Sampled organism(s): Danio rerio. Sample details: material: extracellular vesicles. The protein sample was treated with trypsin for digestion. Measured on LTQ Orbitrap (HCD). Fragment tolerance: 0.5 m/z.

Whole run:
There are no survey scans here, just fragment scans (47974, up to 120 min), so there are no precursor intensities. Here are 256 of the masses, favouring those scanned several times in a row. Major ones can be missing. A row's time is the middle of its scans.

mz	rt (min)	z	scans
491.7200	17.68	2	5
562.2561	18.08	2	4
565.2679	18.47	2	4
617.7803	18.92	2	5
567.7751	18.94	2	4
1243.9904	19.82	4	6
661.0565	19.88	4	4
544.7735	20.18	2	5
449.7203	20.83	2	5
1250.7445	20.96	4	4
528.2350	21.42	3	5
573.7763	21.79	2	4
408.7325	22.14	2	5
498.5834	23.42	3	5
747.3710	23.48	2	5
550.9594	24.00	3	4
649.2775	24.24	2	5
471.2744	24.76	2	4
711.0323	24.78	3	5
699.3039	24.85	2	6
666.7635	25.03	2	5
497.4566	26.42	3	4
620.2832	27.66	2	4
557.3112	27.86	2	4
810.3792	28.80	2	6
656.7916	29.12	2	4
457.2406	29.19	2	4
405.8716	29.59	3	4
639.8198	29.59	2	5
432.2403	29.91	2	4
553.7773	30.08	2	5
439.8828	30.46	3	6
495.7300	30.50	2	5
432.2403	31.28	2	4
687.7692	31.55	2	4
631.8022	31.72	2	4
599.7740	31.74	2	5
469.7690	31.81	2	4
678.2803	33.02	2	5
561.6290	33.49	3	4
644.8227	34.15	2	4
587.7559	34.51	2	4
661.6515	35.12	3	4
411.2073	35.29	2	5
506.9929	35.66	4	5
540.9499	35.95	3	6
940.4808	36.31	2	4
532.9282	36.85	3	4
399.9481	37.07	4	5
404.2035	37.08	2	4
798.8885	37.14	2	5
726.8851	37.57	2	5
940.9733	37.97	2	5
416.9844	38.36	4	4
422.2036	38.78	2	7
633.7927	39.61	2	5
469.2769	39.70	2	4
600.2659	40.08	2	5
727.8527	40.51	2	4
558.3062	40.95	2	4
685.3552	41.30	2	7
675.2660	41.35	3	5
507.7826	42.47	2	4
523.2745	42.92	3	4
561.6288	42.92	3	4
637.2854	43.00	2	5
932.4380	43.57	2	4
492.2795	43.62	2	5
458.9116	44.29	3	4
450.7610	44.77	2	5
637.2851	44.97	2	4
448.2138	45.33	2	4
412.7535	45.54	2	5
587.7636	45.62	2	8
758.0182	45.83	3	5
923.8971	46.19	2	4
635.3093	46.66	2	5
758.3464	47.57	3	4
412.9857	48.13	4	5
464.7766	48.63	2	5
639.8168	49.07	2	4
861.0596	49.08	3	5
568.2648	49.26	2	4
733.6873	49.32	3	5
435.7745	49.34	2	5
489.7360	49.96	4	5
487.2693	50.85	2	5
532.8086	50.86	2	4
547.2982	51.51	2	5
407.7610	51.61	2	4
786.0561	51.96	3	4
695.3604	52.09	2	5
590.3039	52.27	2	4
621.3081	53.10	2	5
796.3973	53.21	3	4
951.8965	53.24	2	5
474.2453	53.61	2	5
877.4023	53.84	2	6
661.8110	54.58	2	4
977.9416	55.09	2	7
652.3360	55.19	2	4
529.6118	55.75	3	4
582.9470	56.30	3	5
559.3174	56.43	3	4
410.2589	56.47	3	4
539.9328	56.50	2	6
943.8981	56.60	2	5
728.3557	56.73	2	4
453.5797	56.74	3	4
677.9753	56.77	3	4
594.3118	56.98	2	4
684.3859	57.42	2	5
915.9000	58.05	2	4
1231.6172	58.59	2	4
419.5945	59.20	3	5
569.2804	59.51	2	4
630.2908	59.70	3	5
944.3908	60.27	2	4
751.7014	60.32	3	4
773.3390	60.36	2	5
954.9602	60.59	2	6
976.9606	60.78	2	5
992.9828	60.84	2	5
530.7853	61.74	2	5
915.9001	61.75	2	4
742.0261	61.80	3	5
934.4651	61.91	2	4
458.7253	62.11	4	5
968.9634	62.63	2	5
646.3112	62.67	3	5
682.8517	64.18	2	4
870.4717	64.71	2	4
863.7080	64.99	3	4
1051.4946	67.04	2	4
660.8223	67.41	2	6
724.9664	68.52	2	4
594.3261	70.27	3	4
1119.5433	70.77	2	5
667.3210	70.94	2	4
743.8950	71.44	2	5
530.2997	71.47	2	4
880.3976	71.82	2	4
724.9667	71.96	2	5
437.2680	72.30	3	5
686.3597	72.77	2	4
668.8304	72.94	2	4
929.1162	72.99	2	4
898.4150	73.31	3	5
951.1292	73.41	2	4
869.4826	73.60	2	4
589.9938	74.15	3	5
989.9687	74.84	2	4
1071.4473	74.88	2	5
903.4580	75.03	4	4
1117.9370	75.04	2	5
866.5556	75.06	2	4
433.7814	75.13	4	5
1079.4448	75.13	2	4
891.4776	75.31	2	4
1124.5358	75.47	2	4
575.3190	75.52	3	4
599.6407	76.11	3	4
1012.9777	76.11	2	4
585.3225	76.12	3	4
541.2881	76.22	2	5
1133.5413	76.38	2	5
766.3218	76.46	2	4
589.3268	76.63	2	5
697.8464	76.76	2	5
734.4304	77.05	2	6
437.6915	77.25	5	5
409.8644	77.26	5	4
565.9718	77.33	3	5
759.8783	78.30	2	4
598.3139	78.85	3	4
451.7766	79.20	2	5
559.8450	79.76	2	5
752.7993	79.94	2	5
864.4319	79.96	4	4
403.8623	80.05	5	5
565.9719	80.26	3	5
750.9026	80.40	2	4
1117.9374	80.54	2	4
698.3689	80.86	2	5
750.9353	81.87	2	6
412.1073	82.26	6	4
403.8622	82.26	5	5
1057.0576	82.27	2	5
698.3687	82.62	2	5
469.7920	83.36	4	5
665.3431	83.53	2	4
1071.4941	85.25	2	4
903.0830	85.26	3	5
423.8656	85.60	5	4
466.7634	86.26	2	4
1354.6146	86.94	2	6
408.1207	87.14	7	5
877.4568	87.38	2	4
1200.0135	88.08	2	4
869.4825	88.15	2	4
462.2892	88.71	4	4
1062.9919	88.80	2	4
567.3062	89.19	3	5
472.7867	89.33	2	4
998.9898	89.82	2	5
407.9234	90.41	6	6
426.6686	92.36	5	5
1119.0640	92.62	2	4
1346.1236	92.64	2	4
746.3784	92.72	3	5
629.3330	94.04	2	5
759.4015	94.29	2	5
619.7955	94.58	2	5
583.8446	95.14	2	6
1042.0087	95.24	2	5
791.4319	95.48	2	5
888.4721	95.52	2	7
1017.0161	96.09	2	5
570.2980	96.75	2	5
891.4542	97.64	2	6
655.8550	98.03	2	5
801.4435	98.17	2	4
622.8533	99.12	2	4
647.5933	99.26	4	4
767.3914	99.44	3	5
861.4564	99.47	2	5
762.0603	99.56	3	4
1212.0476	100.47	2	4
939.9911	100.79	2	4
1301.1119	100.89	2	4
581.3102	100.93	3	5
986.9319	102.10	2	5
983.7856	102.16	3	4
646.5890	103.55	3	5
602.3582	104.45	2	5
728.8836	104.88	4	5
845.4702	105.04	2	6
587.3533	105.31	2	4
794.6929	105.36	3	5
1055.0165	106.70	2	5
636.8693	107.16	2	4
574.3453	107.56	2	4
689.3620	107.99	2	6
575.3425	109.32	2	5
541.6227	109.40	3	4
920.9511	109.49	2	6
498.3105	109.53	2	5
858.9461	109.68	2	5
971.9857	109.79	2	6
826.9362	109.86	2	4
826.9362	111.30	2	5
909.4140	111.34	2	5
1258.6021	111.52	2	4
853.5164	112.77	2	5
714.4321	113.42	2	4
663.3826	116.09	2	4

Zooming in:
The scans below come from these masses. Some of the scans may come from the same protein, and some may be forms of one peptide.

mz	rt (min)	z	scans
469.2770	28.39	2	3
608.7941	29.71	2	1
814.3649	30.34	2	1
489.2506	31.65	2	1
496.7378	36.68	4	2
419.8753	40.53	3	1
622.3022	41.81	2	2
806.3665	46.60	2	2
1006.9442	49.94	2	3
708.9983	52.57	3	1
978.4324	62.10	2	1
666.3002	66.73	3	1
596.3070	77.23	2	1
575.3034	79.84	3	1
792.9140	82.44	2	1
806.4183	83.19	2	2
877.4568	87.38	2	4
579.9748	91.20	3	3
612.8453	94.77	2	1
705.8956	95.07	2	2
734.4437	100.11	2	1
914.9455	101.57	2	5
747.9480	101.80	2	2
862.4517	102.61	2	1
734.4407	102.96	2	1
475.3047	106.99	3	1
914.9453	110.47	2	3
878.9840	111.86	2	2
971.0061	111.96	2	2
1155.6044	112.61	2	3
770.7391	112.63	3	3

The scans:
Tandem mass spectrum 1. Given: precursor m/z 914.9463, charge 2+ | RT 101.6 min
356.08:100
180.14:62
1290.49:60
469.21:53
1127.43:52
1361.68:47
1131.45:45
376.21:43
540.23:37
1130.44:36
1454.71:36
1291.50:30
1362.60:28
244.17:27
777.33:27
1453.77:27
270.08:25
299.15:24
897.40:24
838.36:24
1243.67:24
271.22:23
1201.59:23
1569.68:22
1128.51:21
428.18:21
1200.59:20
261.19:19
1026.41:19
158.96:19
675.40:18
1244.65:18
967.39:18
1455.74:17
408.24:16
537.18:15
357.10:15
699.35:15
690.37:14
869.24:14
Fragment assignments: y2 +PK 244.17 | y6 675.40 | y7 +Y 838.36 | y8 +E 967.39 | y9 +Y 1130.44 | y10 +L 1243.67 | y12 +PL 1453.77 | b2 +LM[Oxidation] 261.19 | b3 +D 376.21 | b6 +PLL 699.35 | y3-H2O 428.18 | y10 iso1 1244.65
Top hit: LM[Oxidation]DPLLYEYAGTW[Oxidation]PK, favoured, 70% or something unlisted, outside chance, 30%
From: Vitellogenin 1 (vtg1, Q1LWN2), if the peptide is right

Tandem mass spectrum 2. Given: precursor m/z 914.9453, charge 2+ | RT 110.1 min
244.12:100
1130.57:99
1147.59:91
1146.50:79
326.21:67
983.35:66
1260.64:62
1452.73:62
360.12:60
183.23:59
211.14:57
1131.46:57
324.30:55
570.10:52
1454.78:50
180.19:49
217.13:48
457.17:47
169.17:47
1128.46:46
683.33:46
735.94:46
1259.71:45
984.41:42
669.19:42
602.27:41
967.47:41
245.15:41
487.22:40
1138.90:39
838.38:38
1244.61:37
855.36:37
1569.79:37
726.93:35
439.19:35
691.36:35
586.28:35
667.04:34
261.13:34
Fragment assignments: y2 +PK 244.12 | y6 691.36 | y8 +EY 983.35 | y9 +Y 1146.50 | y10 +L 1259.71 | b3 +LMD 360.12 | b4 +P 457.17 | b6 +LL 683.33 | b4-H2O 439.19 | a2 217.13 | y8 iso1 984.41
Top hit: LMDPLLYEYAGTW[Dioxidation]PK, probable, 85% or something unlisted, outside chance, 15%
From: Vitellogenin 1 (vtg1, Q1LWN2)

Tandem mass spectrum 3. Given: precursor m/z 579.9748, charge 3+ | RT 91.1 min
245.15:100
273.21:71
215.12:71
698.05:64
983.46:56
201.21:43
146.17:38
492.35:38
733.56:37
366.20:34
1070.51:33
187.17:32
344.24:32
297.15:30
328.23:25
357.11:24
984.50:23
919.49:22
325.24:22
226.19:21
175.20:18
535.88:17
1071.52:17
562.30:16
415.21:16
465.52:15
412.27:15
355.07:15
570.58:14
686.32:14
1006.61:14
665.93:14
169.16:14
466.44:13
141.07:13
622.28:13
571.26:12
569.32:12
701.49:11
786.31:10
Fragment assignments: y1 +R 175.20 | y5 686.32 | y8 +PTV 983.46 | y8(2+) 492.35 | y9 +S 1070.51 | y9(2+) 535.88 | y13(2+) 698.05 | y14(2+) +A 733.56 | b2 +[Delta:H(2)C(2)]-VF 273.21 | b3 +A 344.24 | b6 +PAG 569.32 | a2 245.15 | y8 iso1 984.50 | y9 iso1 1071.52
Top hit: [Delta:H(2)C(2)]-VFAPAGVSPTVM[Oxidation]NLHR, outside chance, 30% or [Delta:H(2)C(2)]-VFAPAGVSPTVMNLH[Oxidation]R, outside chance, 5% or something unlisted, favoured, 65%
Same sequence; the site is what is uncertain.
From: Vitellogenin 1 (vtg1, Q1LWN2), if the peptide is right

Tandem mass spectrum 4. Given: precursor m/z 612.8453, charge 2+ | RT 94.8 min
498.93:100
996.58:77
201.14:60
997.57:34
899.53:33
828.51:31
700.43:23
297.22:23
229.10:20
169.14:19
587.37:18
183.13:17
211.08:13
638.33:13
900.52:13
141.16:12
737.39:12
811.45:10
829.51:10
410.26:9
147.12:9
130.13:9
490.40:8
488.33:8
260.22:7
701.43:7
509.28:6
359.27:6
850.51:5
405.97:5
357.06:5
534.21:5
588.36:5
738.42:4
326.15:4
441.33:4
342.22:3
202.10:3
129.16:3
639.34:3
Fragment assignments: y1 +K 147.12 | y2 +L 260.22 | y3 +V 359.27 | y4 +E 488.33 | y5 +V 587.37 | y6 +I 700.43 | y7 +Q 828.51 | y8 +A 899.53 | y9 +P 996.58 | y9(2+) 498.93 | b2 +[Acetyl]-DA 229.10 | b3 +P 326.15 | b6 +AQI 638.33 | b7 +V 737.39 | y1-H2O 129.16 | y3-NH3 342.22 | y7-NH3 811.45 | y8-H2O(2+) 441.33 | b2-H2O 211.08 | a2 201.14 | a1 or y1-NH3 130.13 | y5 iso1 588.36 | b6 iso1 639.34 | y6 iso1 701.43 | b7 iso1 738.42 | y7 iso1 829.51 | y8 iso1 900.52 | y9 iso1 997.57
Top hit: [Acetyl]-DAPAQIVEVLK, probable, 85% or something unlisted, outside chance, 15%
From: Vitellogenin 1 (vtg1, Q1LWN2)

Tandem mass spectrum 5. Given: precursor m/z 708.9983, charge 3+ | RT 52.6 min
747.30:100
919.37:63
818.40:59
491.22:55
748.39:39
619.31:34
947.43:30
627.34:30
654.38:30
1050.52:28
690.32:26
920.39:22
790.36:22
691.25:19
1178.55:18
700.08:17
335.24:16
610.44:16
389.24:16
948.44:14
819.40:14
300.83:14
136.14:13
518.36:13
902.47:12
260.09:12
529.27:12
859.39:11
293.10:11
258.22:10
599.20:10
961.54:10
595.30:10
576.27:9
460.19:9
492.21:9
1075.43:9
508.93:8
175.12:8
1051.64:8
Fragment assignments: y1 +R 175.12 | y2 +C[Carbamidomethyl] 335.24 | y4 +GV 491.22 | y5 +Q 619.31 | y6 +A 690.32 | y7 +G 747.30 | y8 +A 818.40 | y9 +E 947.43 | y10 +Q 1075.43 | b5 627.34 | b6 +Y 790.36 | b7 +E 919.37 | b7(2+) 460.19 | b8 +M 1050.52 | b9 +Q 1178.55 | b10(2+) +E 654.38 | y10-H2O(2+) 529.27 | b7-NH3 902.47 | imm(Y) 136.14 | y4 iso1 492.21 | y7 iso1 748.39 | y8 iso1 819.40 | b7 iso1 920.39 | y9 iso1 948.44 | b8 iso1 1051.64
Top hit: [Acetyl]-KTQNIYEMQEAGAQGVC[Carbamidomethyl]R, favoured, 65% or something unlisted, outside chance, 35%
From: Vitellogenin 1 (vtg1, Q1LWN2), if the peptide is right

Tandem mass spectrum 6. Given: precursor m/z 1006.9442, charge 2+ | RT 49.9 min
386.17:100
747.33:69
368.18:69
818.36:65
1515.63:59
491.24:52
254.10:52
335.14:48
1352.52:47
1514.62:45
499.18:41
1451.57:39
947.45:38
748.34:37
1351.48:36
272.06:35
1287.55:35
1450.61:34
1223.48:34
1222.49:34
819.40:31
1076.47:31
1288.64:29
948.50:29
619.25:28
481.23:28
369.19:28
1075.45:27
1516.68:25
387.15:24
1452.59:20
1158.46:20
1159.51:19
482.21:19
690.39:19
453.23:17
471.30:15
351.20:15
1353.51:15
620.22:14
Fragment assignments: y2 +C[Carbamidomethyl]R 335.14 | y4 +GV 491.24 | y5 +Q 619.25 | y6 +A 690.39 | y7 +G 747.33 | y8 +A 818.36 | y9 +E 947.45 | y10 +Q 1075.45 | y11 +M[Oxidation] 1222.49 | y12 +E 1351.48 | y13 +Y 1514.62 | b2 +[Acetyl]-TQ 272.06 | b3 +N 386.17 | b4 +I 499.18 | b2-H2O 254.10 | b3-H2O 368.18 | b4-H2O 481.23 | a4 471.30 | b3 iso1 387.15 | y5 iso1 620.22 | y7 iso1 748.34 | y8 iso1 819.40 | y9 iso1 948.50
Top hit: [Acetyl]-TQNIYEM[Oxidation]QEAGAQGVC[Carbamidomethyl]R, favoured, 70% or something unlisted, outside chance, 30%
From: Vitellogenin 1 (vtg1, Q1LWN2), if the peptide is right

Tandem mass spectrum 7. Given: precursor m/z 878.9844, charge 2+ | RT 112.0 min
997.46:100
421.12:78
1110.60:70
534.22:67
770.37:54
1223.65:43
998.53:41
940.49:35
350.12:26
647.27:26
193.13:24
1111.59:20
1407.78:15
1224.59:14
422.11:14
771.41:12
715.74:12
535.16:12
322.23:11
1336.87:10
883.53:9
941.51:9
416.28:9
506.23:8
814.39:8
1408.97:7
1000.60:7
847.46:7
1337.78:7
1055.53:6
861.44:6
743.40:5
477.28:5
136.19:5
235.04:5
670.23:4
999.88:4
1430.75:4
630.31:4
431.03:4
Fragment assignments: y4 416.28 | y7 +PQE 770.37 | y8 +L 883.53 | y9 +G 940.49 | y10 +G 997.46 | y11 +L 1110.60 | y12 +L 1223.65 | y13 +L 1336.87 | y14 +A 1407.78 | b2 +[Carbamidomethyl]-YE 350.12 | b3 +A 421.12 | b4 +L 534.22 | b5 +L 647.27 | b5-NH3 630.31 | b6-NH3 743.40 | a1 193.13 | a2 322.23 | a4 506.23 | imm(Y) 136.19 | b3 iso1 422.11 | b4 iso1 535.16 | y7 iso1 771.41 | y9 iso1 941.51 | y10 iso1 998.53 | y11 iso1 1111.59 | y12 iso1 1224.59 | y13 iso1 1337.78 | y14 iso1 1408.97
Top hit: [Carbamidomethyl]-YEALLLGGLPQEGLAR, uncertain, 55% or YE[Carbamidomethyl]ALLLGGLPQEGLAR, outside chance, 15% or something unlisted, outside chance, 30%
Same sequence; the site is what is uncertain.
From: Vitellogenin 1 (vtg1, Q1LWN2), if the peptide is right

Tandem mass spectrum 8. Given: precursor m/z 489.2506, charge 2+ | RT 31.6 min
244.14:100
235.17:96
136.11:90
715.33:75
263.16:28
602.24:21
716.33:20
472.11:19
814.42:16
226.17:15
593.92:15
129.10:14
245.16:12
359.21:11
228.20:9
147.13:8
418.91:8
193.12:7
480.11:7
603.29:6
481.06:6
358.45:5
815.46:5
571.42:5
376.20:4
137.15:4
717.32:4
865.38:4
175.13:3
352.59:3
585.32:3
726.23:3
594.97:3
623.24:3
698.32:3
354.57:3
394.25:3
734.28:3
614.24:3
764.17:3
Fragment assignments: y1 +K 147.13 | y2 +P 244.14 | y3 +D 359.21 | y5 +NE 602.24 | y6 +I 715.33 | y7 +V 814.42 | b2 +YV 263.16 | b3 +I 376.20 | b6 +NED 734.28 | y1-H2O 129.10 | y2-H2O 226.17 | y5-NH3 585.32 | y6-NH3 698.32 | b4-H2O 472.11 | a2 235.17 | y5 iso1 603.29 | y7 iso1 815.46
Top hit: YVINEDPK, secure, 99%
From: Vitellogenin 1 (vtg1, Q1LWN2)

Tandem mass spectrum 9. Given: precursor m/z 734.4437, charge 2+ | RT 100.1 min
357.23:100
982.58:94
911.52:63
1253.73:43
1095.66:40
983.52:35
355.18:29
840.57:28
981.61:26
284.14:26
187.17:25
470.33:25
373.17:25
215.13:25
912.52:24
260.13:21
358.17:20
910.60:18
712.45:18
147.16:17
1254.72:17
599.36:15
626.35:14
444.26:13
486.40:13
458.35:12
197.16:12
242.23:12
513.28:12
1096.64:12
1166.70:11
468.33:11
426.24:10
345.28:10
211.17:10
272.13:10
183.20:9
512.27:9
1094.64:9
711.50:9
Fragment assignments: y1 +K 147.16 | y2 +I 260.13 | y3 +P 357.23 | y4 +I 470.33 | y5 +Q[Deamidated] 599.36 | y6 +L 712.45 | y7 +Q 840.57 | y8 +A 911.52 | y9 +A 982.58 | y10 +L 1095.66 | y11 +A 1166.70 | y12 +S 1253.73 | b2 +LT 215.13 | b4 +SA 373.17 | b5 +L 486.40 | y2-H2O 242.23 | b2-H2O 197.16 | b3-H2O 284.14 | b4-H2O 355.18 | b5-H2O 468.33 | b11-NH3 1094.64 | a2 187.17 | a4 345.28 | a5 458.35 | y3 iso1 358.17 | y8 iso1 912.52 | y9 iso1 983.52 | y10 iso1 1096.64 | y12 iso1 1254.72
Top hit: LTSALAAQLQ[Deamidated]IPIK, probable, 90% or LTSALAAQ[Deamidated]LQIPIK, outside chance, 5%
Same sequence; the site is what is uncertain.
From: Vitellogenin 1 (vtg1, Q1LWN2)

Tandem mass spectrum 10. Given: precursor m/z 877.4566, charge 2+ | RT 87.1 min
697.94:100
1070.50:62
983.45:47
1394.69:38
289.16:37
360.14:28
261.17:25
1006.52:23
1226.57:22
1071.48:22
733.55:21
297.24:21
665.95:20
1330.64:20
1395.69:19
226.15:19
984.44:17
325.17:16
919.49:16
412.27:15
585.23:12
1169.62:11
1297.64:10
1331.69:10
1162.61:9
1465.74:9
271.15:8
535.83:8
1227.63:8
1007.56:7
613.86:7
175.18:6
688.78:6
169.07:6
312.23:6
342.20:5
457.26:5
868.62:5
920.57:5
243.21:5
Fragment assignments: y1 +R 175.18 | y2 +H 312.23 | y8 983.45 | y9 +S 1070.50 | y9(2+) 535.83 | y10 +V 1169.62 | y11 +G 1226.57 | y11(2+) 613.86 | y12 +A 1297.64 | y13 +P 1394.69 | y13(2+) 697.94 | y14 +A 1465.74 | y14(2+) 733.55 | b2 +[Acetyl]-VF 289.16 | b3 +A 360.14 | b4 +P 457.26 | b6 +AG 585.23 | y13-H2O(2+) 688.78 | b2-H2O 271.15 | b3-H2O 342.20 | a2 261.17 | y8 iso1 984.44 | y9 iso1 1071.48 | y11 iso1 1227.63 | y13 iso1 1395.69
Top hit: [Acetyl]-VFAPAGVSPTVM[Oxidation]NLHR, favoured, 80% or something unlisted, outside chance, 20%
From: Vitellogenin 1 (vtg1, Q1LWN2), if the peptide is right

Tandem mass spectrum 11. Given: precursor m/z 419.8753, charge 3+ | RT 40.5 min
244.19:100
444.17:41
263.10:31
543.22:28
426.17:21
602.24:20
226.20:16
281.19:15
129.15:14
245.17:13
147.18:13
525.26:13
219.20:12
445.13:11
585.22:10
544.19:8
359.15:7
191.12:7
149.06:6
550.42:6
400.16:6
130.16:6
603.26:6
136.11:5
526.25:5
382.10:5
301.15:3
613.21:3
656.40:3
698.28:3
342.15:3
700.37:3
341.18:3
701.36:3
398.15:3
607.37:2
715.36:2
Against scan 8, the neutral mass is about 280.12 Da heavier. The peaks in common include scan 8's y1, y2, y3, y5 and y6. Moved by the same mass: scan 8's b2 to 543.22 (b4 here), b3 to 656.40 (b5 here).
Fragment assignments: y1 +K 147.18 | y2 +P 244.19 | y3 +D 359.15 | y5 +NE 602.24 | y6 +I 715.36 | b2 +[Acetyl]-TH 281.19 | b3 +Y 444.17 | b4 +V 543.22 | b5 +I 656.40 | y1-H2O 129.15 | y2-H2O 226.20 | y3-H2O 341.18 | y3-NH3 342.15 | y5-NH3 585.22 | y6-NH3 698.28 | b2-H2O 263.10 | b3-H2O 426.17 | b4-H2O 525.26 | imm(Y) 136.11 | b3 iso1 445.13 | b4-H2O iso1 526.25 | b4 iso1 544.19 | y5 iso1 603.26
Top hit: [Acetyl]-THYVINEDPK, probable, 90%
From: Vitellogenin 1 (vtg1, Q1LWN2)

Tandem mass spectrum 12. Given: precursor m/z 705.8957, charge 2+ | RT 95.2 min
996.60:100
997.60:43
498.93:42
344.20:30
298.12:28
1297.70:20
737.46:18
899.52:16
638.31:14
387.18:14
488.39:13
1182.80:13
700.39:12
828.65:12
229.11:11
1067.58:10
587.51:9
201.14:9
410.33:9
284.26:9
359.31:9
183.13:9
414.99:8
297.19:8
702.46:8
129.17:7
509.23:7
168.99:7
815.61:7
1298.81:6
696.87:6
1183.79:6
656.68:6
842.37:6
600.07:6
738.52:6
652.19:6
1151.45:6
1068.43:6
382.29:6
Relative to scan 4, this peptide measures about 186.10 Da heavier. The peaks in common include that scan's y3, y4, y5, y6, y7, y8, y9 and y9(2+).
Fragment assignments: y3 +VLK 359.31 | y4 +E 488.39 | y5 +V 587.51 | y6 +I 700.39 | y7 +Q 828.65 | y8 +A 899.52 | y9 +P 996.60 | y9(2+) 498.93 | y10 +A 1067.58 | y11 +D 1182.80 | y12 +S[Formyl] 1297.70 | b2 +IS[Formyl] 229.11 | b3 +D 344.20 | b11 1151.45 | y1-H2O 129.17 | a2 201.14 | a4 387.18 | b4 or y7(2+) 414.99 | prec-H2O(2+) 696.87 | y9 iso1 997.60 | y10 iso1 1068.43 | y11 iso1 1183.79 | y12 iso1 1298.81
Top hit: IS[Formyl]DAPAQIVEVLK, probable, 85% or something unlisted, outside chance, 15%
From: Vitellogenin 1 (vtg1, Q1LWN2)

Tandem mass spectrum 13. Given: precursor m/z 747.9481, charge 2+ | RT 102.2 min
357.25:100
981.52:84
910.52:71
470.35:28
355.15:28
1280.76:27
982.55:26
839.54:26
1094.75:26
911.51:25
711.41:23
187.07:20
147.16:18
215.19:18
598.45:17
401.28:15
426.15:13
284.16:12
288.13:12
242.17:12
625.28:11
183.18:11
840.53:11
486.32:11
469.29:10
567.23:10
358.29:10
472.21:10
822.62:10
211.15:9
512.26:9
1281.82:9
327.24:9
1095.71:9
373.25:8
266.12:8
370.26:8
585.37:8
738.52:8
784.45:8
Fragment assignments: y1 +K 147.16 | y3 +PI 357.25 | y4 +I 470.35 | y5 +Q 598.45 | y6 +L 711.41 | y7 +Q 839.54 | y8 +A 910.52 | y9 +A 981.52 | y10 +L 1094.75 | y12 +S[Formyl]A 1280.76 | b2 +LT 215.19 | b4 +S[Formyl]A 401.28 | b6 +LA 585.37 | b8 +AQ 784.45 | y2-H2O 242.17 | b6-H2O 567.23 | a2 187.07 | a4 373.25 | a5 486.32 | y3 iso1 358.29 | y7 iso1 840.53 | y8 iso1 911.51 | y9 iso1 982.55 | y10 iso1 1095.71 | y12 iso1 1281.82
Top hit: LTS[Formyl]ALAAQLQIPIK, uncertain, 50% or something unlisted, uncertain, 50%
From: Vitellogenin 1 (vtg1, Q1LWN2), if the peptide is right

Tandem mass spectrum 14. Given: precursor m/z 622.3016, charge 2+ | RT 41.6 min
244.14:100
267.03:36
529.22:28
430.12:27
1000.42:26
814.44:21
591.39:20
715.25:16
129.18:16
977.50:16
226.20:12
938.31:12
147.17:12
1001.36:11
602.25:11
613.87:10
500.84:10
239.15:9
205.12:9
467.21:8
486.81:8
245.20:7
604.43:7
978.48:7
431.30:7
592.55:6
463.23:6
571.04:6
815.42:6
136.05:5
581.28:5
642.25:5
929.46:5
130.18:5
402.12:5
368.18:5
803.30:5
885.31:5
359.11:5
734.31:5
Fragment assignments: y1 +K 147.17 | y2 +P 244.14 | y3 +D 359.11 | y5 +NE 602.25 | y6 +I 715.25 | y7 +V 814.44 | y8 +Y 977.50 | b2 +T[Formyl]H 267.03 | b3 +Y 430.12 | b4 +V 529.22 | b5 +I 642.25 | b7 +NE 885.31 | b8 +D 1000.42 | b8(2+) 500.84 | y2-H2O 226.20 | a2 239.15 | a3 402.12 | imm(Y) 136.05 | b3 iso1 431.30 | y7 iso1 815.42 | y8 iso1 978.48 | b8 iso1 1001.36
Top hit: T[Formyl]HYVINEDPK, uncertain, 50% or [Formyl]-THYVINEDPK, uncertain, 40% or something unlisted, outside chance, 10%
Same sequence; the site is what is uncertain.
From: Vitellogenin 1 (vtg1, Q1LWN2)

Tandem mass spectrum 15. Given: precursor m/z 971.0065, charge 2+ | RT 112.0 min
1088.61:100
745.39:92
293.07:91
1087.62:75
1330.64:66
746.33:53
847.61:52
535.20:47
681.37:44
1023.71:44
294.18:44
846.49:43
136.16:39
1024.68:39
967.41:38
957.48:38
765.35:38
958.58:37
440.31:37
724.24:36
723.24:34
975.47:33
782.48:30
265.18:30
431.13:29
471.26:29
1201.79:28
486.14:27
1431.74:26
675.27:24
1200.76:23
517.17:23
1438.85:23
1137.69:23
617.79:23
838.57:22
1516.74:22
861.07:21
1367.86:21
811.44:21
Fragment assignments: y2 +M[Oxidation]K 294.18 | y4 +QL 535.20 | y6 +PI 745.39 | y7 +T 846.49 | y9 +LQ 1087.62 | y10 +I 1200.76 | b2 +YE 293.07 | b3 +F 440.31 | b8 967.41 | y4-H2O 517.17 | y8-NH3 957.48 | b6-H2O 723.24 | b13-H2O 1516.74 | a2 265.18 | y6 iso1 746.33
Top hit: YEFATEILQTPIQLM[Oxidation]K, uncertain, 50% or YEFATEILQTPLQLM[Oxidation]K, uncertain, 50%
Mass alone cannot separate the I and L versions.
From: Vitellogenin 1 (vtg1, Q1LWN2)

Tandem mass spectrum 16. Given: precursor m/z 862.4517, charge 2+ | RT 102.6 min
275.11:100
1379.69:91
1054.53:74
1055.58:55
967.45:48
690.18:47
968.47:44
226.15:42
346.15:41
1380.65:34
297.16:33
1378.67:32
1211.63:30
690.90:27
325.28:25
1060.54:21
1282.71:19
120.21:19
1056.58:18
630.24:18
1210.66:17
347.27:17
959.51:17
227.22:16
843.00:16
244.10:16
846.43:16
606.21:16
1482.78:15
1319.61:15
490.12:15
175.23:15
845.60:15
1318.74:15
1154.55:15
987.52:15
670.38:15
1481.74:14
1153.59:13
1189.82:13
Fragment assignments: y1 +R 175.23 | y8 967.45 | y9 +S 1054.53 | y10 +V 1153.59 | y11 +G 1210.66 | y11(2+) 606.21 | y13 +PA 1378.67 | y13(2+) 690.18 | b2 +[Formyl]-VF 275.11 | b3 +A 346.15 | b7 or y5 670.38 | imm(F) 120.21 | y9 iso1 1055.58
Top hit: [Formyl]-VFAPAGVSPTVMNLHR, favoured, 80% or something unlisted, outside chance, 20%
From: Vitellogenin 1 (vtg1, Q1LWN2), if the peptide is right

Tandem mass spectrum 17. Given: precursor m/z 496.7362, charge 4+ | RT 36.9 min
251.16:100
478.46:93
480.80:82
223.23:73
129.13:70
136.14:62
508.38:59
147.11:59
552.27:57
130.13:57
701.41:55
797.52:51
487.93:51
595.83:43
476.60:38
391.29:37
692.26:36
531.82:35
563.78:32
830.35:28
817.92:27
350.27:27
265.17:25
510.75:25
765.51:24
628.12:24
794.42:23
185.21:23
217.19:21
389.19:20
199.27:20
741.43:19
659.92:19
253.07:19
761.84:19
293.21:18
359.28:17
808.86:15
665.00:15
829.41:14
Fragment assignments: y1 +K 147.11 | y3 +PF 391.29 | y6 +DDA 692.26 | y7 +H 829.41 | y9(3+) +M[Oxidation]V 359.28 | y10(2+) +D 595.83 | y11(2+) +K 659.92 | y12(3+) +N 478.46 | y14(2+) +SN[Deamidated] 817.92 | b2 +HL 251.16 | b3 +V 350.27 | b5 +SN[Deamidated] 552.27 | b7 +NK 794.42 | b13(2+) 761.84 | b13(3+) 508.38 | b14(2+) +A 797.52 | y1-H2O 129.13 | y13-H2O(2+) 765.51 | y14-H2O(2+) 808.86 | a2 223.23
Top hit: HLVSN[Deamidated]NKDM[Oxidation]VHDDAPFK, favoured, 80% or HLVSNN[Deamidated]KDM[Oxidation]VHDDAPFK, outside chance, 15%
Same sequence; the site is what is uncertain.
From: Vitellogenin 1 (vtg1, Q1LWN2)

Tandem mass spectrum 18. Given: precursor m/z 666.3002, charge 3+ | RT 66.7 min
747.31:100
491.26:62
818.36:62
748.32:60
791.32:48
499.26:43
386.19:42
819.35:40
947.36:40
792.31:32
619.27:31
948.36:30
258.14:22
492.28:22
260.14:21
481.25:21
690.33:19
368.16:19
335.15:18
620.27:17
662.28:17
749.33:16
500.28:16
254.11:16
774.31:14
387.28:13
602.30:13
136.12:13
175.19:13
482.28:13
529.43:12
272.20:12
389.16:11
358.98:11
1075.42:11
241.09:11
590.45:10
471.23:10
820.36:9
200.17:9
Fragment assignments: y1 +R 175.19 | y2 +C[Carbamidomethyl] 335.15 | y4 +GV 491.26 | y5 +Q 619.27 | y6 +A 690.33 | y7 +G 747.31 | y8 +A 818.36 | y9 +E 947.36 | y10 +Q 1075.42 | b2 +[Acetyl]-TQ 272.20 | b3 +N 386.19 | b4 +I 499.26 | b5 +Y 662.28 | b6 +E 791.32 | b9(2+) +MQE 590.45 | y5-NH3 602.30 | y10-H2O(2+) 529.43 | b2-H2O 254.11 | b3-H2O 368.16 | b4-H2O 481.25 | b6-NH3 774.31 | a4 471.23 | imm(Y) 136.12 | b3 iso1 387.28 | y4 iso1 492.28 | b4 iso1 500.28 | y7 iso1 748.32 | y8 iso1 819.35 | y9 iso1 948.36
Top hit: [Acetyl]-TQNIYEMQEAGAQGVC[Carbamidomethyl]R, probable, 85% or something unlisted, outside chance, 15%
From: Vitellogenin 1 (vtg1, Q1LWN2)

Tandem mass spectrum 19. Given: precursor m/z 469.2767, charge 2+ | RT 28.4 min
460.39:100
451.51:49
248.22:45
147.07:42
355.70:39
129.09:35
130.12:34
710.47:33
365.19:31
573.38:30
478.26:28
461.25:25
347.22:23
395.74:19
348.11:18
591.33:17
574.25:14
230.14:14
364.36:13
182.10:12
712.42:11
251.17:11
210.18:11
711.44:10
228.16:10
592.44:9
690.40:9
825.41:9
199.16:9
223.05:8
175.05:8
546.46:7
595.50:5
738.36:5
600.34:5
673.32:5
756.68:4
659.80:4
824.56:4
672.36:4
Fragment assignments: y1 +K 147.07 | y2 +T 248.22 | y3 +V 347.22 | y6 +HII 710.47 | y6(2+) 355.70 | y7 +N 824.56 | b2 +[Acetyl]-AN 228.16 | b3 +H 365.19 | b4 +I 478.26 | b5 +I 591.33 | b6 +V 690.40 | y1-H2O 129.09 | y2-H2O 230.14 | b2-H2O 210.18 | b6-H2O 672.36 | b6-NH3 673.32 | y5 or b5-H2O 573.38 | y6 iso1 711.44
Top hit: [Acetyl]-ANHIIVTK, probable, 90%
From: Vitellogenin 1 (vtg1, Q1LWN2)

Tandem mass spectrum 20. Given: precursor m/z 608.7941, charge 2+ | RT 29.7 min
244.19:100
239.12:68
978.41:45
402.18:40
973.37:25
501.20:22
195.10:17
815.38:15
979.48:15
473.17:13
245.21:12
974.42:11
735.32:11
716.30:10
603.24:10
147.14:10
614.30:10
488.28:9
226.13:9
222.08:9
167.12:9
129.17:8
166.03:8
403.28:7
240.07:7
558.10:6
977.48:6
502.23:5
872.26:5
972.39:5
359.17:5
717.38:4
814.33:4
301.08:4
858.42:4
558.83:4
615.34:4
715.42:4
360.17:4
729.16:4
Against scan 11, this peptide measures about 41.03 Da lighter. Shared peaks include scan 11's y1, y2 and y3.
Fragment assignments: y1 +K 147.14 | y2 +P 244.19 | y3 +D 359.17 | y4 +E 488.28 | y5 +N[Deamidated] 603.24 | y6 +I 716.30 | y7 +V 815.38 | y8 +Y 978.41 | b2 +TH 239.12 | b3 +Y 402.18 | b4 +V 501.20 | b5 +I 614.30 | b7 +N[Deamidated]E 858.42 | b8 +D 973.37 | y1-H2O 129.17 | y2-H2O 226.13 | b2-NH3 222.08 | a4 473.17 | b3 iso1 403.28 | b4 iso1 502.23 | b5 iso1 615.34 | y6 iso1 717.38 | b8 iso1 974.42 | y8 iso1 979.48
Top hit: THYVIN[Deamidated]EDPK, secure, 99%
From: Vitellogenin 1 (vtg1, Q1LWN2)

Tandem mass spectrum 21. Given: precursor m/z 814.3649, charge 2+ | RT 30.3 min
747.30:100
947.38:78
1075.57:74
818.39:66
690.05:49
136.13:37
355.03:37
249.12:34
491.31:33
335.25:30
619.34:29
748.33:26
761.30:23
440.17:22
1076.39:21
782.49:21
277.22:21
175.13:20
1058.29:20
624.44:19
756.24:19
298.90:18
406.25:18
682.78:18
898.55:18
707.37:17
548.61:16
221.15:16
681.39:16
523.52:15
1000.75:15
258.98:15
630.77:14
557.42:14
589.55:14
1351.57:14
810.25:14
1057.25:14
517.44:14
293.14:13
Against scan 18, this peptide measures about 369.16 Da lighter. The peaks in common include that scan's y1, y2, y4, y5, y7, y8, y9 and y10.
Fragment assignments: y1 +R 175.13 | y2 +C[Carbamidomethyl] 335.25 | y4 +GV 491.31 | y5 +Q 619.34 | y7 +GA 747.30 | y8 +A 818.39 | y9 +E 947.38 | y10 +Q 1075.57 | y12 +EM[Oxidation] 1351.57 | b2 +IY 277.22 | b3 +E 406.25 | b5 +M[Oxidation]Q 681.39 | b6 +E 810.25 | a2 249.12 | imm(Y) 136.13 | y7 iso1 748.33 | y10 iso1 1076.39
Top hit: IYEM[Oxidation]QEAGAQGVC[Carbamidomethyl]R, secure, 99%
From: Vitellogenin 1 (vtg1, Q1LWN2)

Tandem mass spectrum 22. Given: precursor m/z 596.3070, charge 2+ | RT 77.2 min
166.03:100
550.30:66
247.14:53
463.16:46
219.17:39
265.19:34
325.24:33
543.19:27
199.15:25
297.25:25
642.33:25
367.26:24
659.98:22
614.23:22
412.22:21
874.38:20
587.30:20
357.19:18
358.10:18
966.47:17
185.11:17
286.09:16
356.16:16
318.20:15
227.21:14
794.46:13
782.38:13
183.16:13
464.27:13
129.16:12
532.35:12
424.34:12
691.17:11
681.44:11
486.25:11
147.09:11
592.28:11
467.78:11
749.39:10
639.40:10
Fragment assignments: y1 +M[Oxidation] 166.03 | y2 +V 265.19 | y4 +PT 463.16 | y5 +S 550.30 | y9 874.38 | b2 +VF 247.14 | b3 +A 318.20 | b5 +PA 486.25 | b6 +G 543.19 | b7 +V 642.33 | a2 219.17 | prec-H2O(2+) 587.30 | y4 iso1 464.27
Top hit: VFAPAGVSPTVM[Oxidation], secure, 99%
From: Vitellogenin 1 (vtg1, Q1LWN2)

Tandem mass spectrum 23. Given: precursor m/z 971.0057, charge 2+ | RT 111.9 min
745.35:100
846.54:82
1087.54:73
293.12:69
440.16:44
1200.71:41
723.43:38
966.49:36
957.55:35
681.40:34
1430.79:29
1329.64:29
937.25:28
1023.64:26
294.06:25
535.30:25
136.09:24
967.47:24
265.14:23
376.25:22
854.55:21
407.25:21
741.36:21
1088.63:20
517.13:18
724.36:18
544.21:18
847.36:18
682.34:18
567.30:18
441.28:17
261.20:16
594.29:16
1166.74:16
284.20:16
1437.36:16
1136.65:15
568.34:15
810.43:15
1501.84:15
Fragment assignments: y3 +LM[Oxidation]K 407.25 | y4 +Q 535.30 | y6 +PI 745.35 | y7 +T 846.54 | y9 +LQ 1087.54 | y9(2+) 544.21 | y10 +I 1200.71 | y11 +E 1329.64 | y12 +T 1430.79 | y13 +A 1501.84 | b2 +YE 293.12 | b3 +F 440.16 | b6 +ATE 741.36 | b7 +I 854.55 | y8-NH3 957.55 | b5-H2O 594.29 | b6-H2O 723.43 | a2 265.14 | b3 iso1 441.28 | b6-H2O iso1 724.36 | y7 iso1 847.36 | y9 iso1 1088.63
Top hit: YEFATEILQTPIQLM[Oxidation]K, uncertain, 50% or YEFATEILQTPLQLM[Oxidation]K, uncertain, 50%
Mass alone cannot separate the I and L versions.
From: Vitellogenin 1 (vtg1, Q1LWN2)

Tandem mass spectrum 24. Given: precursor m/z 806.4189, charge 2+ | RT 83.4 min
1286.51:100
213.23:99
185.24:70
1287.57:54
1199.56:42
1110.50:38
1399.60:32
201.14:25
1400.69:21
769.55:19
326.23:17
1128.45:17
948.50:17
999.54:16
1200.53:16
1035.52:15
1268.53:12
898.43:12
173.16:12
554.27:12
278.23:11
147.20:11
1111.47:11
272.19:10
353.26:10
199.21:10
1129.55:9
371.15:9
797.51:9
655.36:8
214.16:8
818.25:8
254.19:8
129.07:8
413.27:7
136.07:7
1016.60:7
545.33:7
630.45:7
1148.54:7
Fragment assignments: y1 +K 147.20 | y2 +M 278.23 | y4 +YL 554.27 | y5 +T 655.36 | y6 +N 769.55 | y7 +E 898.43 | y8 +T 999.54 | y9 +T[Formyl] 1128.45 | y10 +A 1199.56 | y11 +S 1286.51 | y12 +I 1399.60 | b2 +VL 213.23 | b3 +I 326.23 | b4 +S 413.27 | y1-H2O 129.07 | y11-H2O 1268.53 | a2 185.24 | prec-H2O(2+) 797.51 | imm(Y) 136.07 | y9 iso1 1129.55 | y10 iso1 1200.53 | y11 iso1 1287.57 | y12 iso1 1400.69
Top hit: VLISAT[Formyl]TENTYLMK, probable, 85% or something unlisted, outside chance, 15%
From: Vitellogenin 1 (vtg1, Q1LWN2)

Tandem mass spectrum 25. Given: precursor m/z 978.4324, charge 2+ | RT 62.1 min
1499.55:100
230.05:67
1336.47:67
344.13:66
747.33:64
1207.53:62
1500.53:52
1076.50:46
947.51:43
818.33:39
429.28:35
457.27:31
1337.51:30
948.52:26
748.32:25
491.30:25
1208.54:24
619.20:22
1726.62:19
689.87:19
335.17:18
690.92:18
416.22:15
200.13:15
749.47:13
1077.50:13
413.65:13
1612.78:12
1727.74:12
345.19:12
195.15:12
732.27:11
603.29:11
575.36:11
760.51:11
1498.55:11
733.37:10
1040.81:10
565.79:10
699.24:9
Compared with scan 18, the neutral mass is about 41.03 Da lighter. The peaks in common include that scan's y2, y4, y5, y7, y8 and y9.
Fragment assignments: y2 +C[Carbamidomethyl]R 335.17 | y4 +GV 491.30 | y5 +Q 619.20 | y7 +GA 747.33 | y8 +A 818.33 | y9 +E 947.51 | y10 +Q[Deamidated] 1076.50 | y11 +M 1207.53 | y12 +E 1336.47 | y13 +Y 1499.55 | y14 +I 1612.78 | y15 +N 1726.62 | b2 +TQ 230.05 | b3 +N 344.13 | b4 +I 457.27 | y3-H2O 416.22 | b5-NH3 603.29 | b6-NH3 732.27 | a4 429.28 | y7 iso1 748.32 | y9 iso1 948.52 | y10 iso1 1077.50 | y11 iso1 1208.54 | y13 iso1 1500.53 | y15 iso1 1727.74
Top hit: TQNIYEMQ[Deamidated]EAGAQGVC[Carbamidomethyl]R, secure, 98%
From: Vitellogenin 1 (vtg1, Q1LWN2)

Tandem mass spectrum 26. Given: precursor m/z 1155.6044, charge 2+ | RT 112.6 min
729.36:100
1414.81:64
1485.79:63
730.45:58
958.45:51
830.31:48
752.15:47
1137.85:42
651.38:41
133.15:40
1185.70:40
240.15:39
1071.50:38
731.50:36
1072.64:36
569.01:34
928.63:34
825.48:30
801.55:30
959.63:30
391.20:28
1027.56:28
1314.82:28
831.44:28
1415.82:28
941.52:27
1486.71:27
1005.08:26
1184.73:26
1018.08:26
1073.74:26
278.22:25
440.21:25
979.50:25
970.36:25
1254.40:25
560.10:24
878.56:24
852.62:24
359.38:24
Fragment assignments: y2 +MK 278.22 | y3 +L 391.20 | y6 +PIQ 729.36 | y7 +T 830.31 | y8 +Q 958.45 | y9 +L 1071.50 | y10 +I 1184.73 | y12 +TE 1414.81 | y13 +A 1485.79 | b7 825.48 | y8-NH3 941.52 | y17-H2O(2+) 1018.08 | b3-H2O 240.15 | b8-H2O 878.56 | b9-H2O 979.50 | y6 iso1 730.45 | y7 iso1 831.44 | y8 iso1 959.63 | y12 iso1 1415.82 | y13 iso1 1486.71
Top hit: GSLQYEFATEILQTPIQLMK, uncertain, 45% or GSLQYEFATEILQTPLQLMK, uncertain, 45%
Mass alone cannot separate the I and L versions.
From: Vitellogenin 1 (vtg1, Q1LWN2)

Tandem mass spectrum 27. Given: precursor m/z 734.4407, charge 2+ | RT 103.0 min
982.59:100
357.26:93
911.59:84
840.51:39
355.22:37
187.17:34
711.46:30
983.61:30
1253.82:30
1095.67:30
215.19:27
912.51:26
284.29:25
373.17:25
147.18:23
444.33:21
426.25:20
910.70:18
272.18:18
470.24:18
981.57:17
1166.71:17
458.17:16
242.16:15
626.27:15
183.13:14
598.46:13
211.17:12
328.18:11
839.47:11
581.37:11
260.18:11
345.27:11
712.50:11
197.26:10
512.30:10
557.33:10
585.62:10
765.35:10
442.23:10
Same precursor as scan 9, but 3 min later. A modification may sit on another residue here, which would move the fragments between the two sites. The peaks in common include scan 9's y3, y4, y7, y8, y9, y10, y11 and y12.
Fragment assignments: y1 +K 147.18 | y2 +I 260.18 | y3 +P 357.26 | y4 +I 470.24 | y5 +Q 598.46 | y6 +L 711.46 | y7 +Q[Deamidated] 840.51 | y8 +A 911.59 | y9 +A 982.59 | y10 +L 1095.67 | y11 +A 1166.71 | y12 +S 1253.82 | b2 +LT 215.19 | b4 +SA 373.17 | b6 +LA 557.33 | y2-H2O 242.16 | y5-NH3 581.37 | b2-H2O 197.26 | b3-H2O 284.29 | b4-H2O 355.22 | b10-NH3 981.57 | a2 187.17 | a4 345.27 | y6 iso1 712.50 | y8 iso1 912.51 | y9 iso1 983.61
Top hit: LTSALAAQ[Deamidated]LQIPIK, probable, 95%
From: Vitellogenin 1 (vtg1, Q1LWN2)

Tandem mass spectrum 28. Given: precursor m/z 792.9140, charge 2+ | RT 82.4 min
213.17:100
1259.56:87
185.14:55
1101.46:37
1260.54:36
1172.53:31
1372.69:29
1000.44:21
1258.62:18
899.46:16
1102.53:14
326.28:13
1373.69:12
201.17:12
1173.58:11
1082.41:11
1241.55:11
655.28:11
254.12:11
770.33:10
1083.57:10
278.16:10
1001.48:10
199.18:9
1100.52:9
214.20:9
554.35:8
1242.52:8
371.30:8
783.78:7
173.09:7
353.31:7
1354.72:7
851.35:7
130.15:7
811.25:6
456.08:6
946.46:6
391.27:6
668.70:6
Against scan 24, the neutral mass is about 27.01 Da lighter. Recurring here: that scan's b2, b3, y2, y4 and y5. Moved by the same mass: that scan's y9 to 1101.46, y10 to 1172.53, y11 to 1259.56, y12 to 1372.69.
Fragment assignments: y2 +MK 278.16 | y3 +L 391.27 | y4 +Y 554.35 | y5 +T 655.28 | y6 +N[Deamidated] 770.33 | y7 +E 899.46 | y8 +T 1000.44 | y9 +T 1101.46 | y10 +A 1172.53 | y11 +S 1259.56 | y12 +I 1372.69 | b2 +VL 213.17 | b3 +I 326.28 | y1-NH3 130.15 | y11-H2O 1241.55 | y12-H2O 1354.72 | a2 185.14 | prec-H2O(2+) 783.78 | y8 iso1 1001.48 | y9 iso1 1102.53 | y10 iso1 1173.58 | y11 iso1 1260.54 | y12 iso1 1373.69
Top hit: VLISATTEN[Deamidated]TYLMK, secure, 98%
From: Vitellogenin 1 (vtg1, Q1LWN2)

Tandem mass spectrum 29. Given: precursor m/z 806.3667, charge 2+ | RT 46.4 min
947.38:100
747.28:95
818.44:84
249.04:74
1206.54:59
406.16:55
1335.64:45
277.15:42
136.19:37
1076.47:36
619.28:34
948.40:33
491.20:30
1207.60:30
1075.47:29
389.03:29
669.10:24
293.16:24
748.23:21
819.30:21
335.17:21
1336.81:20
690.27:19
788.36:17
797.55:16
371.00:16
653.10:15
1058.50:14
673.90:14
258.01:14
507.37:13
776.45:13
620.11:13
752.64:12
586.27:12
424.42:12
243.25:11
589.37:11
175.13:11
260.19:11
Relative to scan 21, this peptide measures about 16.00 Da lighter. Recurring here: that scan's y1, y2, y4, y5, y7, y8, y9 and y10. Moved by the same mass: scan 21's y12 to 1335.64.
Fragment assignments: y1 +R 175.13 | y2 +C[Carbamidomethyl] 335.17 | y4 +GV 491.20 | y5 +Q 619.28 | y6 +A 690.27 | y7 +G 747.28 | y8 +A 818.44 | y9 +E 947.38 | y10 +Q 1075.47 | y11 +M 1206.54 | y12 +E 1335.64 | b2 +IY 277.15 | b3 +E 406.16 | y10-NH3 1058.50 | b6-H2O 776.45 | a2 249.04 | prec-H2O(2+) 797.55 | imm(Y) 136.19 | y5 iso1 620.11 | y7 iso1 748.23 | y8 iso1 819.30 | y9 iso1 948.40 | y11 iso1 1207.60 | y12 iso1 1336.81
Top hit: IYEMQEAGAQGVC[Carbamidomethyl]R, secure, 99%
From: Vitellogenin 1 (vtg1, Q1LWN2)

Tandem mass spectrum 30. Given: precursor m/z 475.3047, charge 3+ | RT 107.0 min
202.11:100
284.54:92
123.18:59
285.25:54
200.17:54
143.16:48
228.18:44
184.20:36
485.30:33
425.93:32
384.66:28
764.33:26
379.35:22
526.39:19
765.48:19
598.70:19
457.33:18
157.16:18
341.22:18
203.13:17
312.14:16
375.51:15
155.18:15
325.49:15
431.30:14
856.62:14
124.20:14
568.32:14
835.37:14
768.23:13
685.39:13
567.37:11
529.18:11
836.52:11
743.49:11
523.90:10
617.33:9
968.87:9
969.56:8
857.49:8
Fragment assignments: y6 743.49 | y7 +L 856.62 | y8 +I 969.56 | y8(2+) 485.30 | y10(2+) +LN 598.70 | b2 +[Carbamidomethyl]-GI 228.18 | b5 +LNI 568.32 | a2 200.17 | b3 or b6(2+) 341.22 | y7 iso1 857.49
Top hit: [Carbamidomethyl]-GILNILQLNLKK, outside chance, 35% or something unlisted, favoured, 65%
From: Vitellogenin 1 (vtg1, Q1LWN2), if the peptide is right

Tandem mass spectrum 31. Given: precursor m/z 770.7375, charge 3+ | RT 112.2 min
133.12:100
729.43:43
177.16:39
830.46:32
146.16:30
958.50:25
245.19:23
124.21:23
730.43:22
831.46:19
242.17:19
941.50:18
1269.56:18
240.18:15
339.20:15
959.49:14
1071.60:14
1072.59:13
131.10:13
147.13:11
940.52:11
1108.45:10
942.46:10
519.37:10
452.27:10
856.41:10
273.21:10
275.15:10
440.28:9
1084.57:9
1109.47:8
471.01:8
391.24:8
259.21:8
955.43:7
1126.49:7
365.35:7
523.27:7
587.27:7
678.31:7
Fragment assignments: y1 +K 147.13 | y3 +LM 391.24 | y4 +Q 519.37 | y6 +PI 729.43 | y6(2+) 365.35 | y7 +T 830.46 | y8 +Q 958.50 | y9 +L 1071.60 | b5(2+) 275.15 | b6 +E 678.31 | b10 1126.49 | y8-H2O 940.52 | y8-NH3 941.50 | b3-H2O 240.18 | b10-H2O 1108.45 | y6 iso1 730.43 | y7 iso1 831.46 | y8-NH3 iso1 942.46 | y8 iso1 959.49 | b10-H2O iso1 1109.47
Top hit: GSLQYEFATEILQTPIQLMK, uncertain, 45% or GSLQYEFATEILQTPLQLMK, uncertain, 45%
Mass alone cannot separate the I and L versions.
From: Vitellogenin 1 (vtg1, Q1LWN2)

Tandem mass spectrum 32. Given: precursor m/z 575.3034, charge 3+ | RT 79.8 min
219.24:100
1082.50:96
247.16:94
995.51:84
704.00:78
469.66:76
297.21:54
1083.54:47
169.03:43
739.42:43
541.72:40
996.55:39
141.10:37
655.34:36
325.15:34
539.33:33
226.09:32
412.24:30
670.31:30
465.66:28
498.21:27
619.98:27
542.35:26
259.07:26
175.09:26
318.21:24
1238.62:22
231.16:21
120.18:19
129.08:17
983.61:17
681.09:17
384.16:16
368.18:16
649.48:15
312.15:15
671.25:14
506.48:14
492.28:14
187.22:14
Compared with scan 22, the neutral mass is about 532.29 Da heavier. Shared peaks include scan 22's b2 and b3. Shifted by that mass: scan 22's y4 to 995.51 (y8 here), y5 to 1082.50 (y9 here).
Fragment assignments: y1 +R 175.09 | y2 +H 312.15 | y4 +NL 539.33 | y5 +M 670.31 | y8 +PT[Formyl]V 995.51 | y8(2+) 498.21 | y9 +S 1082.50 | y9(2+) 541.72 | y11 +GV 1238.62 | y11(2+) 619.98 | y12(2+) +A 655.34 | y13(2+) +P 704.00 | y14(2+) +A 739.42 | b2 +VF 247.16 | b3 +A 318.21 | a2 219.24 | y13(3+) or b10-H2O(2+) 469.66 | imm(F) 120.18 | y5 iso1 671.25 | y8 iso1 996.55 | y9 iso1 1083.54
Top hit: VFAPAGVSPT[Formyl]VMNLHR, probable, 85% or something unlisted, outside chance, 15%
From: Vitellogenin 1 (vtg1, Q1LWN2)

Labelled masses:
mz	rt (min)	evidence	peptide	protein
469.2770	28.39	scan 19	[Acetyl]-ANHIIVTK	vtg1
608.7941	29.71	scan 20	THYVIN[Deamidated]EDPK	vtg1
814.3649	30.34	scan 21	IYEM[Oxidation]QEAGAQGVC[Carbamidomethyl]R	vtg1
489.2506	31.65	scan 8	YVINEDPK	vtg1
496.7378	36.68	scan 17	HLVSN[Deamidated]NKDM[Oxidation]VHDDAPFK (site uncertain)	vtg1
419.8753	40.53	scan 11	[Acetyl]-THYVINEDPK	vtg1
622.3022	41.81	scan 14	T[Formyl]HYVINEDPK (site uncertain)	vtg1
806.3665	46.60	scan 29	IYEMQEAGAQGVC[Carbamidomethyl]R	vtg1
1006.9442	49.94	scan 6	[Acetyl]-TQNIYEM[Oxidation]QEAGAQGVC[Carbamidomethyl]R (uncertain)	vtg1, if the peptide is right
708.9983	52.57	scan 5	[Acetyl]-KTQNIYEMQEAGAQGVC[Carbamidomethyl]R (uncertain)	vtg1, if the peptide is right
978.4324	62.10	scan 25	TQNIYEMQ[Deamidated]EAGAQGVC[Carbamidomethyl]R	vtg1
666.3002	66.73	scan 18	[Acetyl]-TQNIYEMQEAGAQGVC[Carbamidomethyl]R	vtg1
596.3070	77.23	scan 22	VFAPAGVSPTVM[Oxidation]	vtg1
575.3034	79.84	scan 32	VFAPAGVSPT[Formyl]VMNLHR	vtg1
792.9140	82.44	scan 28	VLISATTEN[Deamidated]TYLMK	vtg1
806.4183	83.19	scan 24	VLISAT[Formyl]TENTYLMK	vtg1
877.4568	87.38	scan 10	[Acetyl]-VFAPAGVSPTVM[Oxidation]NLHR (uncertain)	vtg1, if the peptide is right
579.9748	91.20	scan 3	[Delta:H(2)C(2)]-VFAPAGVSPTVM[Oxidation]NLHR (only a guess)	vtg1, if the peptide is right
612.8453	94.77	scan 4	[Acetyl]-DAPAQIVEVLK	vtg1
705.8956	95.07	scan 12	IS[Formyl]DAPAQIVEVLK	vtg1
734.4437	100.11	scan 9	LTSALAAQLQ[Deamidated]IPIK (site uncertain)	vtg1
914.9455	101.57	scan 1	LM[Oxidation]DPLLYEYAGTW[Oxidation]PK (uncertain)	vtg1, if the peptide is right
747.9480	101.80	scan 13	LTS[Formyl]ALAAQLQIPIK (only a guess)	vtg1, if the peptide is right
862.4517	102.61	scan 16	[Formyl]-VFAPAGVSPTVMNLHR (uncertain)	vtg1, if the peptide is right
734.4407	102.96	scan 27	LTSALAAQ[Deamidated]LQIPIK	vtg1
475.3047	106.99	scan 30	[Carbamidomethyl]-GILNILQLNLKK (only a guess)	vtg1, if the peptide is right
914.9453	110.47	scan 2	LMDPLLYEYAGTW[Dioxidation]PK	vtg1
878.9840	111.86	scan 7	[Carbamidomethyl]-YEALLLGGLPQEGLAR (uncertain)	vtg1, if the peptide is right
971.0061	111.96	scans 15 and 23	YEFATEILQTPIQLM[Oxidation]K (I or L uncertain)	vtg1
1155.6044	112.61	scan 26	GSLQYEFATEILQTPIQLMK (I or L uncertain)	vtg1
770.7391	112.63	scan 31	GSLQYEFATEILQTPIQLMK (I or L uncertain)	vtg1

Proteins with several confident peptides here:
- Scans 2, 4, 8, 9, 11, 12, 14, 15, 17, 18, 19, 20, 21, 22, 23, 24, 25, 26, 27, 28, 29, 31 and 32: 15 peptides of Vitellogenin 1 (vtg1, Q1LWN2). These scans cover residues 58-86, 95-108, 119-134, 147-181 and 283-332 of its 1362 residues. Scans 1, 3, 5, 6, 7, 10, 13, 16 and 30 may belong here too.